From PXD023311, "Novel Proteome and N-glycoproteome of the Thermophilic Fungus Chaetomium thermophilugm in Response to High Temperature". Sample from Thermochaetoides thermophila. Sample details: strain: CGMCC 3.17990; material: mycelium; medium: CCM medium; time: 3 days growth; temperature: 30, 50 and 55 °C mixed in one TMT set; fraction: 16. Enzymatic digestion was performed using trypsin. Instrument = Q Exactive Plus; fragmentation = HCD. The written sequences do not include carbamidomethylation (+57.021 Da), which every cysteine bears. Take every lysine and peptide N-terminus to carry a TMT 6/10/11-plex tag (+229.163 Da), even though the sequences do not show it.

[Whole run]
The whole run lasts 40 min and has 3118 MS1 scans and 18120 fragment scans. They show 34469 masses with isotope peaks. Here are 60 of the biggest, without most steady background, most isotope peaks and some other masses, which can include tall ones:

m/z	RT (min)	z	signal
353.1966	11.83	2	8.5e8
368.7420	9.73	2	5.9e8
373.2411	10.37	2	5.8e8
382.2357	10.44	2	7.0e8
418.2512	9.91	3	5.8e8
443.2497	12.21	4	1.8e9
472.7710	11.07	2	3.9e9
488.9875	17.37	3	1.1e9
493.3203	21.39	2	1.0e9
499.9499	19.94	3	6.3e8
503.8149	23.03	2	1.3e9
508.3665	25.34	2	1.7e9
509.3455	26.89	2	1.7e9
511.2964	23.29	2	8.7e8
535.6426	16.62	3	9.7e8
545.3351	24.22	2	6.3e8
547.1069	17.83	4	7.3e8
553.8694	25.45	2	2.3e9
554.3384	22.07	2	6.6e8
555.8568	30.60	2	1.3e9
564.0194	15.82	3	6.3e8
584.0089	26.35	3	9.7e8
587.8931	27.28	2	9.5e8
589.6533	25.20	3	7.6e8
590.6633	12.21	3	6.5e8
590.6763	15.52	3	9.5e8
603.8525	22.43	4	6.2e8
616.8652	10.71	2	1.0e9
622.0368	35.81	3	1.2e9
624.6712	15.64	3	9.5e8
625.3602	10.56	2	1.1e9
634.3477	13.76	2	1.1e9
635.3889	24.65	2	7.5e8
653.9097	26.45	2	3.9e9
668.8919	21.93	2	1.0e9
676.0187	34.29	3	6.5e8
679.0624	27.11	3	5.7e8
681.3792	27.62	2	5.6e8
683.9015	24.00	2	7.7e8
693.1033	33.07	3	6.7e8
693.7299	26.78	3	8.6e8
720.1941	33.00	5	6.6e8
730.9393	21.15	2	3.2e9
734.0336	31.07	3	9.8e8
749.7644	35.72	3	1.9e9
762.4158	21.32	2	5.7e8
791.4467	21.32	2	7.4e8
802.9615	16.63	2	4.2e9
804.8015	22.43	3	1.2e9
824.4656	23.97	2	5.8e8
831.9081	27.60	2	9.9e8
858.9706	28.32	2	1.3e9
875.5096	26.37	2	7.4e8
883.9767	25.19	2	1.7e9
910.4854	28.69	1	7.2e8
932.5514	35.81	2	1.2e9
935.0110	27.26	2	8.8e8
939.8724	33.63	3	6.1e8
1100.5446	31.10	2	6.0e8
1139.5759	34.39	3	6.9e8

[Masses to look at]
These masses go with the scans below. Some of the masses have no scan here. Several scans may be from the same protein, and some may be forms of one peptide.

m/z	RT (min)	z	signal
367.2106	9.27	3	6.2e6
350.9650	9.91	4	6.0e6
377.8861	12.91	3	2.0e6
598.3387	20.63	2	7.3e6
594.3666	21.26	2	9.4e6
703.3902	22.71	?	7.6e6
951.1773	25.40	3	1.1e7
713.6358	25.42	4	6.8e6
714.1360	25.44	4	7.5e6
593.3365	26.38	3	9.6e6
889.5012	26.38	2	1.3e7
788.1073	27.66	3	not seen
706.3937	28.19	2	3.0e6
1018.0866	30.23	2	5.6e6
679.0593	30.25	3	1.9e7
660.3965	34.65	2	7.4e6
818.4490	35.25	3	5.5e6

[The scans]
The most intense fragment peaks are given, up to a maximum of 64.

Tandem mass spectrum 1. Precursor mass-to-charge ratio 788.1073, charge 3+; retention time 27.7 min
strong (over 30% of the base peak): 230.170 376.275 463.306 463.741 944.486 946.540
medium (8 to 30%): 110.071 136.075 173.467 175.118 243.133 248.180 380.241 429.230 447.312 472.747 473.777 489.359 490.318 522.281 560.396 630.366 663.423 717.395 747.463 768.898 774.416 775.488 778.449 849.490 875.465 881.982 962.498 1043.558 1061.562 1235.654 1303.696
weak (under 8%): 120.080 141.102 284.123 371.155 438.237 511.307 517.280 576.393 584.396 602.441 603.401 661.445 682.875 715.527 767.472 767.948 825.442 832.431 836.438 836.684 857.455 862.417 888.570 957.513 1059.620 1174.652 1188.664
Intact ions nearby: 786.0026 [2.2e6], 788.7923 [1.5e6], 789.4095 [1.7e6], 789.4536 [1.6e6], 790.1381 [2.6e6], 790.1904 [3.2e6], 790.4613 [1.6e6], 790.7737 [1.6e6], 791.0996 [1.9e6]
Assigned peaks:
376.275  y1
463.306  y2
576.393  y3
663.423  y4
778.449  y5
849.490  y6
946.540  y7
473.777  y7^2+
1059.620  y8
1188.664  y9
517.280  b3
630.366  b4
717.395  b5
774.416  b6
875.465  b7
962.498  b8
1061.562  b9
1174.652  b10
1303.696  b11
857.455  b7-18
944.486  b8-18
1043.558  b9-18
243.133  int IE
284.123  int PAD
371.155  int PADS
429.230  int SVIE
230.170  tag ion
Suggested sequence: EASISGTSVIELPADSLSK
P(correct): 0.99

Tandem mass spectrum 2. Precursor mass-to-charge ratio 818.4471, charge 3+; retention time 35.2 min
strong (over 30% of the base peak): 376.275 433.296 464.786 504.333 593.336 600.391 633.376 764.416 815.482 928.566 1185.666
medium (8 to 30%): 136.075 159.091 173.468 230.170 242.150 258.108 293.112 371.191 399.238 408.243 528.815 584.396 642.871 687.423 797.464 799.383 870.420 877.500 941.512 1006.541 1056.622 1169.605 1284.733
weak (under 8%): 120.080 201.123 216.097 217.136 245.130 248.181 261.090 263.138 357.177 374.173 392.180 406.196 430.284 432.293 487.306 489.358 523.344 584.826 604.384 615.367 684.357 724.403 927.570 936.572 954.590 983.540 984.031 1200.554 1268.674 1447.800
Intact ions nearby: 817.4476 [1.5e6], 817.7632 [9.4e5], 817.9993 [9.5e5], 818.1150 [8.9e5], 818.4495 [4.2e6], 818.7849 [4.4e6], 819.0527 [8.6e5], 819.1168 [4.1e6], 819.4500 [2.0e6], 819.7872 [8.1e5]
Assigned peaks:
376.275  y1
433.296  y2
504.333  y3
633.376  y4
764.416  y5
877.500  y6
1006.541  y7
1169.605  y8
1268.674  y9
430.284  b2
487.306  b3
600.391  b4
687.423  b5
815.482  b6
928.566  b7
1056.622  b8
1185.666  b9
1284.733  b10
1447.800  b11
615.367  y4-18
797.464  b6-18
201.123  int LS
216.097  int SQ
217.136  int LM-28
242.150  int QL
245.130  int LM
258.108  int QE
261.090  int ME
263.138  int VY
293.112  int YE
357.177  int QEV
371.191  int LQE
374.173  int ELM
392.180  int EVY
406.196  int YEL
136.075  imm(Y)
230.170  tag ion
Suggested sequence: TVGLSQLQEVYELMEAGK
P(correct): 0.99

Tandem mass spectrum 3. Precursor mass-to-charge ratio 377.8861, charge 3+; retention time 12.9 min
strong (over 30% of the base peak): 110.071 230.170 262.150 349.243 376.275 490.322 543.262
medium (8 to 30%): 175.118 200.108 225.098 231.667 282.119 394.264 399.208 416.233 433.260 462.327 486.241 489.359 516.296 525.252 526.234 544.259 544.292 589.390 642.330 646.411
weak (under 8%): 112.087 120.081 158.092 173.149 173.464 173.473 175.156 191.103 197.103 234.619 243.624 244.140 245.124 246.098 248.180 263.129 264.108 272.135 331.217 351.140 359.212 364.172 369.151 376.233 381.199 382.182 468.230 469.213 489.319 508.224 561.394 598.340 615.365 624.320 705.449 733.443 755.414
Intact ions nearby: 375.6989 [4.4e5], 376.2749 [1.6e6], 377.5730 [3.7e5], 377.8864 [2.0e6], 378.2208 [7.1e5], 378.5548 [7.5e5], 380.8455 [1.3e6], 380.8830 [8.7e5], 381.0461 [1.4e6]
Assigned peaks:
175.118  y1
262.150  y2
399.208  y3
200.108  y3^2+
486.241  y4
243.624  y4^2+
543.262  y5
272.135  y5^2+
642.330  y6
755.414  y7
490.322  b2
589.390  b3
646.411  b4
733.443  b5
158.092  y1-17
244.140  y2-18
245.124  y2-17
381.199  y3-18
382.182  y3-17
191.103  y3-18^2+
468.230  y4-18
469.213  y4-17
234.619  y4-18^2+
525.252  y5-18
526.234  y5-17
263.129  y5-18^2+
624.320  y6-18
349.243  a1
462.327  a2
561.394  a3
705.449  a5
197.103  int SH-28
225.098  int SH
264.108  int GSH-18
282.119  int GSH
369.151  int GSHS
110.071  imm(H)
112.087  imm(R-17)
120.081  imm(F)
230.170  tag ion
Suggested sequence: FIVGSHSR
P(correct): 0.99

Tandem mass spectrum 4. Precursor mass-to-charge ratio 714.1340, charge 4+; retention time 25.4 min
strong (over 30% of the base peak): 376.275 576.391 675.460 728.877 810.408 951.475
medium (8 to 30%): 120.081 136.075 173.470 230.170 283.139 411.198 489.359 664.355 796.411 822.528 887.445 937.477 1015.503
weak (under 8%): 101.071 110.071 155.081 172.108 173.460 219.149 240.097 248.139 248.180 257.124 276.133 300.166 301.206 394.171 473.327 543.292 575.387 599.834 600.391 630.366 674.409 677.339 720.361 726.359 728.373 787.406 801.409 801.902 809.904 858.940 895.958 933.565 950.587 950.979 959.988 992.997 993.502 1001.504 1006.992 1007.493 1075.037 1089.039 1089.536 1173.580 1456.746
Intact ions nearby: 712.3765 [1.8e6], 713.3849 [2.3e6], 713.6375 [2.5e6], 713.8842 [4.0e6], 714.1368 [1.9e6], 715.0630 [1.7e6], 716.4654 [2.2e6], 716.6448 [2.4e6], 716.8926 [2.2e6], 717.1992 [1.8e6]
Assigned peaks:
376.275  y1
489.359  y2
576.391  y3
675.460  y4
822.528  y5
950.587  y6
301.206  b1
630.366  b4
543.292  b8^2+
599.834  b9^2+
664.355  b10^2+
1456.746  b11
728.877  b11^2+
810.408  b12^2+
858.940  b13^2+
887.445  b14^2+
951.475  b15^2+
1015.503  b16^2+
1089.039  b17^2+
933.565  y6-17
720.361  b11-17^2+
801.409  b12-18^2+
801.902  b12-17^2+
1006.992  b16-17^2+
1173.580  b19-17^2+
473.327  a3
155.081  int PG
248.139  int QF-28
257.124  int QQ
276.133  int QF
283.139  int PGQ
411.198  int PGQQ
101.071  imm(Q)
120.081  imm(F)
136.075  imm(Y)
230.170  tag ion
1007.493  b16-17^2+ isotope
1089.536  b17^2+ isotope
Suggested sequence: ATVESRPDLEEYPGQQFVSLK selected as M+2
P(correct): 0.99

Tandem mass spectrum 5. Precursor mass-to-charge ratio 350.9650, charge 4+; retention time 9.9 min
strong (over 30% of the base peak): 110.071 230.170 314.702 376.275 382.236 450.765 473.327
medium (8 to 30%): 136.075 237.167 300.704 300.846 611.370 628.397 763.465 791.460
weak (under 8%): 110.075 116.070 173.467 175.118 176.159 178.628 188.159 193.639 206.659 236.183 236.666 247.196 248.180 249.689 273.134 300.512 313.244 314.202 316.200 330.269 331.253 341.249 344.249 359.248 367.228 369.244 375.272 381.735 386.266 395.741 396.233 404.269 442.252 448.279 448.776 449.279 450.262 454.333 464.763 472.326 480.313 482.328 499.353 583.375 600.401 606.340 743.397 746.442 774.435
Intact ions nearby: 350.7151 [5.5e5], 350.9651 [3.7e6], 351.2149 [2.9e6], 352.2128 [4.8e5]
Assigned peaks:
376.275  y1
473.327  y2
237.167  y2^2+
386.266  b1
193.639  b1^2+
499.353  b2
628.397  b3
314.702  b3^2+
791.460  b4
396.233  b4^2+
464.763  b5^2+
359.248  y1-17
482.328  b2-17
611.370  b3-17
774.435  b4-17
600.401  a3
763.465  a4
110.071  imm(H)
136.075  imm(Y)
230.170  tag ion
Suggested sequence: RLEYHPK
P(correct): 0.99

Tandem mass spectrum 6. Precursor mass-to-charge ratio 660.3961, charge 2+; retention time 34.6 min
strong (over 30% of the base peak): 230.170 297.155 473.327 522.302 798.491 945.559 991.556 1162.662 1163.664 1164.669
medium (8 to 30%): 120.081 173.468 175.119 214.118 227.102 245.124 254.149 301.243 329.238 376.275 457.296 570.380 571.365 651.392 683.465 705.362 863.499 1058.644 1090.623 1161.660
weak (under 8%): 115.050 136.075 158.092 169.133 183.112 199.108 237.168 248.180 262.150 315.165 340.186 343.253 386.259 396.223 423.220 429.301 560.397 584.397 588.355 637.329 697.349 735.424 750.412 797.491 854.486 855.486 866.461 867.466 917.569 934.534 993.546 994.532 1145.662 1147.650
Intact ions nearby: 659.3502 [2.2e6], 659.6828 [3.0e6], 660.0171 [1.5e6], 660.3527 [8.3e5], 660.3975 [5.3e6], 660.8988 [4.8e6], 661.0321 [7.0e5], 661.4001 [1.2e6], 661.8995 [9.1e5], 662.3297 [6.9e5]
Assigned peaks:
175.119  y1
262.150  y2
522.302  y4
637.329  y5
750.412  y6
863.499  y7
934.534  y8
991.556  y9
329.238  b1
386.259  b2
457.296  b3
570.380  b4
683.465  b5
798.491  b6
945.559  b7
1058.644  b8
158.092  y1-17
245.124  y2-17
301.243  a1
429.301  a3
917.569  a7
651.392  prec-18^2+
120.081  imm(F)
230.170  tag ion
Suggested sequence: VGALLDFISR
P(correct): 0.99

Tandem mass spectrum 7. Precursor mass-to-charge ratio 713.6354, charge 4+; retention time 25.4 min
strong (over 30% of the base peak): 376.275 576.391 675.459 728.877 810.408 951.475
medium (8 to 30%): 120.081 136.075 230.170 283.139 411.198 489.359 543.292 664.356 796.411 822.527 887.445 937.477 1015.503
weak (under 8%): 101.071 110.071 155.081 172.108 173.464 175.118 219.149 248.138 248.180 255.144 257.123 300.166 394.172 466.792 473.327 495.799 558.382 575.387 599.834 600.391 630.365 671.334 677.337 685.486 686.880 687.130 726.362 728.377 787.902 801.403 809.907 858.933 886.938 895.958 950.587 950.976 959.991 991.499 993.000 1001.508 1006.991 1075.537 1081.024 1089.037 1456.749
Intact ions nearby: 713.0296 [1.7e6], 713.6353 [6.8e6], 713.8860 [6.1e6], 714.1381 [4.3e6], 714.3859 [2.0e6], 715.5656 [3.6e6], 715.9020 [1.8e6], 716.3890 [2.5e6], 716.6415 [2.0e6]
Assigned peaks:
376.275  y1
489.359  y2
576.391  y3
675.459  y4
822.527  y5
950.587  y6
630.365  b4
543.292  b8^2+
599.834  b9^2+
664.356  b10^2+
1456.749  b11
728.877  b11^2+
810.408  b12^2+
858.933  b13^2+
887.445  b14^2+
951.475  b15^2+
1015.503  b16^2+
1089.037  b17^2+
558.382  y3-18
466.792  y6-18^2+
801.403  b12-18^2+
1006.991  b16-17^2+
473.327  a3
155.081  int PG
257.123  int QQ
283.139  int PGQ
411.198  int PGQQ
101.071  imm(Q)
120.081  imm(F)
136.075  imm(Y)
230.170  tag ion
Suggested sequence: ATVESRPDLEEYPGQQFVSLK
P(correct): 0.99

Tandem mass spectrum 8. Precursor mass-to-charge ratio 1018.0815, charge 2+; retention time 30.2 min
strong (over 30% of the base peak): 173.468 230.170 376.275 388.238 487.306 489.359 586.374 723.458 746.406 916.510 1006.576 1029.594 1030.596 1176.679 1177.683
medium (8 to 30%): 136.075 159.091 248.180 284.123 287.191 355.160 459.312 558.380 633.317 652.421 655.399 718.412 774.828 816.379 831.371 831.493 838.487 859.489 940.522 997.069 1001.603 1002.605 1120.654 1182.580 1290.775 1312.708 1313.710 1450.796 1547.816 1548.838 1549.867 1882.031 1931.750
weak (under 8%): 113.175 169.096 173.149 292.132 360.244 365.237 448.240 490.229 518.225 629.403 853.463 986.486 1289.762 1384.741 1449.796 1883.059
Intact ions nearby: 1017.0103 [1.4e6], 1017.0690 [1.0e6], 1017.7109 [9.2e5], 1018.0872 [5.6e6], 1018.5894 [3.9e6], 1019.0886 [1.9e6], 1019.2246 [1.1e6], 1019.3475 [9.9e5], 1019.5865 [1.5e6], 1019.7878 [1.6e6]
Assigned peaks:
376.275  y1
489.359  y2
652.421  y3
723.458  y4
838.487  y5
1006.576  y7
1176.679  y9
1289.762  y10
1449.796  y11
287.191  b1
388.238  b2
487.306  b3
586.374  b4
746.406  b5
859.489  b6
916.510  b7
1029.594  b8
1312.708  b11
360.244  a2
459.312  a3
558.380  a4
718.412  a5
831.493  a6
1001.603  a8
169.096  int PA
284.123  int PAN[Deamidated]
355.160  int PAN[Deamidated]A
518.225  int PAN[Deamidated]AY
136.075  imm(Y)
230.170  tag ion
1002.605  a8 isotope
Suggested sequence: GTVVCIGLPAN[Deamidated]AYLK
P(correct): 0.99

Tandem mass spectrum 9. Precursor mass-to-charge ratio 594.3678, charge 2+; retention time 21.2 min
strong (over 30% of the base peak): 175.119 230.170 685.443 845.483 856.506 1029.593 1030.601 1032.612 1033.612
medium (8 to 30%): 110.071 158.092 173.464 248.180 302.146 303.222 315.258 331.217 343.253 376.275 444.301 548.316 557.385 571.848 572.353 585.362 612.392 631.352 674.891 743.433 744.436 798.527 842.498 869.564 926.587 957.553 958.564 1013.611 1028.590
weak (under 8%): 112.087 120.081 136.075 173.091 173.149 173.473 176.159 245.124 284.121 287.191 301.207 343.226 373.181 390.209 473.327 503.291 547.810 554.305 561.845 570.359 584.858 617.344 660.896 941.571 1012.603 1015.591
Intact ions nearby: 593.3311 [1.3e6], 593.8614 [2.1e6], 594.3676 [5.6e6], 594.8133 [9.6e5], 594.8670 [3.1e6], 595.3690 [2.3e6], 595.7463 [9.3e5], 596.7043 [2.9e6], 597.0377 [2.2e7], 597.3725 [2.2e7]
Assigned peaks:
175.119  y1
390.209  y4
503.291  y5
631.352  y6
744.436  y7
845.483  y8
343.253  b1
444.301  b2
557.385  b3
685.443  b4
798.527  b5
869.564  b6
926.587  b7
1013.611  b8
158.092  y1-17
245.124  y2-17
302.146  y3-17
373.181  y4-17
315.258  a1
585.362  prec-18^2+
112.087  imm(R-17)
230.170  tag ion
Suggested sequence: ITIQLAGSR
P(correct): 0.99
Looks chimeric with: TPALMVVAR (2+, m/z 593.86): b4 612.392, b5 743.433, b6 842.498, y8 856.506, b7 941.571, b8 1012.603

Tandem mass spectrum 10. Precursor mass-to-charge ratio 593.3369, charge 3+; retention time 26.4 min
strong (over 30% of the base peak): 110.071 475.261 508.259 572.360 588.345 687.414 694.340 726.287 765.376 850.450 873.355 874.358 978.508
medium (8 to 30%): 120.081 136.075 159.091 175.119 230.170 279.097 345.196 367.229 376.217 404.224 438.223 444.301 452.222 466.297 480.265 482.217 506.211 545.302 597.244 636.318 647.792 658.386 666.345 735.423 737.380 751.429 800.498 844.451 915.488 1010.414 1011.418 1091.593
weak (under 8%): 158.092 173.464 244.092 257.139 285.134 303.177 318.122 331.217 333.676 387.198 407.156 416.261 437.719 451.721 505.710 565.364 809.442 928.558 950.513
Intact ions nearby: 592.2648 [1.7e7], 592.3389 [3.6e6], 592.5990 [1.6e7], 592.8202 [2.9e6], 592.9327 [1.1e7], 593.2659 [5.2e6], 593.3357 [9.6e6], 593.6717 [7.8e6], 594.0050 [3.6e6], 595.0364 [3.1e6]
Assigned peaks:
175.119  y1
303.177  y3
404.224  y4
475.261  y5
588.345  y6
687.414  y7
800.498  y8
928.558  y9
331.217  b1
444.301  b2
572.360  b3
735.423  b4
850.450  b5
978.508  b6
1091.593  b7
158.092  y1-17
387.198  y4-17
950.513  a6
407.156  int QYD
136.075  imm(Y)
230.170  tag ion
Suggested sequence: TIQYDQLVLATGAR
P(correct): 0.99
Looks chimeric with: DYWAHFEDFCR (3+, m/z 592.26): y3 482.217, b2 508.259, y4 597.244, b3 694.340, y5 726.287, b4 765.376, y6 873.355, y7 1010.414

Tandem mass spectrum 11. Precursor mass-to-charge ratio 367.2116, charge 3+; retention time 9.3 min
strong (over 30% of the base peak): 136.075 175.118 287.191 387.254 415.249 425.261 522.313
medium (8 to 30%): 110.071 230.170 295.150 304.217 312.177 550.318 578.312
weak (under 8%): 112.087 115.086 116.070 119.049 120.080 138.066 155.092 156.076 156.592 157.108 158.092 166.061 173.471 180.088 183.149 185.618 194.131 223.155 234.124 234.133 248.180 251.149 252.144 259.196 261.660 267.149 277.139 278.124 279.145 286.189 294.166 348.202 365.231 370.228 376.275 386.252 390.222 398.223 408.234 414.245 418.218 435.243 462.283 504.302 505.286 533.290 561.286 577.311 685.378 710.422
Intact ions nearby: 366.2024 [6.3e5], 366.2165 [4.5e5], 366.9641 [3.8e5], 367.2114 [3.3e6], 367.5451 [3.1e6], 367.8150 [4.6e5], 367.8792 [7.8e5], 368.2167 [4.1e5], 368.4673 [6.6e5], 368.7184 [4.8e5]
Assigned peaks:
175.118  y1
312.177  y2
156.592  y2^2+
425.261  y3
522.313  y4
261.660  y4^2+
685.378  y5
287.191  b1
415.249  b2
578.312  b3
157.108  y1-18
158.092  y1-17
294.166  y2-18
295.150  y2-17
408.234  y3-17
504.302  y4-18
505.286  y4-17
398.223  b2-17
561.286  b3-17
259.196  a1
387.254  a2
550.318  a3
223.155  int LH-28
251.149  int LH
348.202  int PLH
110.071  imm(H)
112.087  imm(R-17)
136.075  imm(Y)
230.170  tag ion
Suggested sequence: GQYPLHR
P(correct): 0.99

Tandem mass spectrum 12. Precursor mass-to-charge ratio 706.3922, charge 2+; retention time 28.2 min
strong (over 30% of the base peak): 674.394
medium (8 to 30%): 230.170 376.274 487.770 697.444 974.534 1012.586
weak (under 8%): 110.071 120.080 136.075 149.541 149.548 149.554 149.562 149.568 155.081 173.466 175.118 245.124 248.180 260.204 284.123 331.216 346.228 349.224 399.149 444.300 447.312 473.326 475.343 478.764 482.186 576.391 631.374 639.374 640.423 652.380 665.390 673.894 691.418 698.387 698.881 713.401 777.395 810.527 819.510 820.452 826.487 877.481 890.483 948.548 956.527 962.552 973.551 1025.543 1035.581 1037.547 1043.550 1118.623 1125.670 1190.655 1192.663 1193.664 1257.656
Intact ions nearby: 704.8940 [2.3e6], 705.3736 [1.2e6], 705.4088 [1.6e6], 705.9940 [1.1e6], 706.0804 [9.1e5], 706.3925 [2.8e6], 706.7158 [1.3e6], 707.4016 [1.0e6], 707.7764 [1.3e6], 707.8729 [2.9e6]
Assigned peaks:
175.118  y1
819.510  y7
948.548  y8
1035.581  y9
777.395  b5
890.483  b6
1037.547  b7
245.124  y2-17
713.401  b5-64
826.487  b6-64
973.551  b7-64
674.394  prec-64^2+
120.080  imm(F)
230.170  tag ion
Suggested sequence: M[Oxidation]SEALLFLSR
P(correct): 0.90

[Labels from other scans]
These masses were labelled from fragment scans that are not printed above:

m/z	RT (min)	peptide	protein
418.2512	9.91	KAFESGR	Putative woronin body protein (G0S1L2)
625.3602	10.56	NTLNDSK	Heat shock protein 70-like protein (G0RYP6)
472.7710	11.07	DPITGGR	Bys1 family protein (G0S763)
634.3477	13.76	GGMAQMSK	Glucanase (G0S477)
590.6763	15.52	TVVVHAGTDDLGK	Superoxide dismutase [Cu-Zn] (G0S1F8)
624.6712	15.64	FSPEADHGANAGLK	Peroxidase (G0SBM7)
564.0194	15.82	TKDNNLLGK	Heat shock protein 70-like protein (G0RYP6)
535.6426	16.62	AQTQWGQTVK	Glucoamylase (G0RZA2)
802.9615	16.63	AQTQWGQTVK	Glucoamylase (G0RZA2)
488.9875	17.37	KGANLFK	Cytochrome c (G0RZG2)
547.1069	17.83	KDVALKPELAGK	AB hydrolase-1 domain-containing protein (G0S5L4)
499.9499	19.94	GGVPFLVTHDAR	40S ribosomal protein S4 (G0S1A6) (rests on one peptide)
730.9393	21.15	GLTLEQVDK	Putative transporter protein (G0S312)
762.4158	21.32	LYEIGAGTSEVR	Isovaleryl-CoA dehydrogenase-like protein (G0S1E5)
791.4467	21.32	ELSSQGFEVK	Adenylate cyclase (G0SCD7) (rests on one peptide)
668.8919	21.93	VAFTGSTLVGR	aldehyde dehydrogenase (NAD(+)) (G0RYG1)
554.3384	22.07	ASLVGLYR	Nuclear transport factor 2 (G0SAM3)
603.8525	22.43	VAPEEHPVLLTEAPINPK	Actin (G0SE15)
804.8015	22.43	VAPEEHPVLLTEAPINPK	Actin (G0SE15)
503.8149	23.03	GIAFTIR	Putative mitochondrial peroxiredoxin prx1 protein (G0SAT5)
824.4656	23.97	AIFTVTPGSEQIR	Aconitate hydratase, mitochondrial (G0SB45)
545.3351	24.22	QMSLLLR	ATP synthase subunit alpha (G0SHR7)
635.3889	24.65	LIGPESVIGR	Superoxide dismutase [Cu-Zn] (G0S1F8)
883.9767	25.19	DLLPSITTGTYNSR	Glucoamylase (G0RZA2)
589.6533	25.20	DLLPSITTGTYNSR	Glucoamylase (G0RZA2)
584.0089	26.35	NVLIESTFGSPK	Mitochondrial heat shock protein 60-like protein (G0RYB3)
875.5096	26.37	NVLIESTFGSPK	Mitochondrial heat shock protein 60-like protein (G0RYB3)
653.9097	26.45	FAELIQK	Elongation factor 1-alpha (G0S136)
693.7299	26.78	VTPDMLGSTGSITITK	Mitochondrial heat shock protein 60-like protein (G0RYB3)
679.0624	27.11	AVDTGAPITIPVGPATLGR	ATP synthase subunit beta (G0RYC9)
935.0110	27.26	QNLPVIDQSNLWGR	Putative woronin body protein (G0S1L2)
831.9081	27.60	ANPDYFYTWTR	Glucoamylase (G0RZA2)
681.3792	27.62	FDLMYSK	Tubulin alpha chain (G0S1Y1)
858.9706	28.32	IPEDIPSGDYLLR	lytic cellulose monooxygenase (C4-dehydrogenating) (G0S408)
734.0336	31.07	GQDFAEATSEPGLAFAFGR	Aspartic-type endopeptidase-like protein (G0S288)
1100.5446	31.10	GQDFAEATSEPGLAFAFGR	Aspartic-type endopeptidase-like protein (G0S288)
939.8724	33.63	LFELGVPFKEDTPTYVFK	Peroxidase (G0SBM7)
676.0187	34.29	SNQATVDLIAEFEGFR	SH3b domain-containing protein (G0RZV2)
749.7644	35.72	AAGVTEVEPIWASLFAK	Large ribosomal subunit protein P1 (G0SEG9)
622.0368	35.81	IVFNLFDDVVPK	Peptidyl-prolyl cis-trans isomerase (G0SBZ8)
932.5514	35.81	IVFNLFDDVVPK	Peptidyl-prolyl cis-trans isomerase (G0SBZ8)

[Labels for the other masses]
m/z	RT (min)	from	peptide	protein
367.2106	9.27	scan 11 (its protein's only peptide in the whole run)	GQYPLHR	Putative proteasome regulatory protein (G0S065) (rests on one peptide)
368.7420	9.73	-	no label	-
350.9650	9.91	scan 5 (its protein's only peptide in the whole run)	RLEYHPK	Fatty acid hydroxylase domain-containing protein (G0S343) (rests on one peptide)
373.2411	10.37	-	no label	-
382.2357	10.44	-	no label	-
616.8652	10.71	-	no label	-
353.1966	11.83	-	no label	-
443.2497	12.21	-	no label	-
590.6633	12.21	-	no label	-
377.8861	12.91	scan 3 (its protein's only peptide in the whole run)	FIVGSHSR	DNA replication licensing factor MCM2 (G0SEB9) (rests on one peptide)
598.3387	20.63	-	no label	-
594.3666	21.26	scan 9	ITIQLAGSR	GTPase-activating protein gyp2-like protein (G0RZW8)
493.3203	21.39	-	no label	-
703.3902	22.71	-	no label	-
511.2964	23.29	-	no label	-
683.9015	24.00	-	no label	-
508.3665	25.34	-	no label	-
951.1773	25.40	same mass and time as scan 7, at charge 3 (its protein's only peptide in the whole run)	ATVESRPDLEEYPGQQFVSLK	Large ribosomal subunit protein uL6m (G0S8U5) (rests on one peptide)
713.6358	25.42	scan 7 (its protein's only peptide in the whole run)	ATVESRPDLEEYPGQQFVSLK	Large ribosomal subunit protein uL6m (G0S8U5) (rests on one peptide)
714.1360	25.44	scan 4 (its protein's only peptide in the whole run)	ATVESRPDLEEYPGQQFVSLK selected as M+2	Large ribosomal subunit protein uL6m (G0S8U5) (rests on one peptide)
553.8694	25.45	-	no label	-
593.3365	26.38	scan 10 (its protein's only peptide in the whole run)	TIQYDQLVLATGAR	Putative FAD binding protein (G0S8K4) (rests on one peptide)
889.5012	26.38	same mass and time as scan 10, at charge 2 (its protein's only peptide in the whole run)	TIQYDQLVLATGAR	Putative FAD binding protein (G0S8K4) (rests on one peptide)
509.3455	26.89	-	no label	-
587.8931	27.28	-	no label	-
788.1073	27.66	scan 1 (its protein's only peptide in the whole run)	EASISGTSVIELPADSLSK	Uncharacterized protein (G0S5S5) (rests on one peptide)
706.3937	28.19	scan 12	M[Oxidation]SEALLFLSR	GTPase-activating protein gyp2-like protein (G0RZW8)
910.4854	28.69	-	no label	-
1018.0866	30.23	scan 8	GTVVCIGLPAN[Deamidated]AYLK	alcohol dehydrogenase (G0RXX4)
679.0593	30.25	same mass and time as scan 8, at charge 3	GTVVCIGLPAN[Deamidated]AYLK	alcohol dehydrogenase (G0RXX4)
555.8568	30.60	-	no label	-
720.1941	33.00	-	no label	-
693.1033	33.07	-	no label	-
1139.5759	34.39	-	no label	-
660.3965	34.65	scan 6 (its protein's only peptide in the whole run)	VGALLDFISR	Zinc finger PHD-type domain-containing protein (G0S1F1) (rests on one peptide)
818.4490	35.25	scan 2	TVGLSQLQEVYELMEAGK	alcohol dehydrogenase (G0RXX4)

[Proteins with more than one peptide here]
- Scans 2 and 8: 2 peptides of alcohol dehydrogenase (CTHT_0004620, G0RXX4, Chaetomium thermophilum). These scans cover residues 269-283 and 325-342 of its 353 residues.
- Scans 9 and 12: 2 peptides of GTPase-activating protein gyp2-like protein (CTHT_0007900, G0RZW8, Chaetomium thermophilum). These scans cover residues 174-182 and 770-779 of its 1159 residues.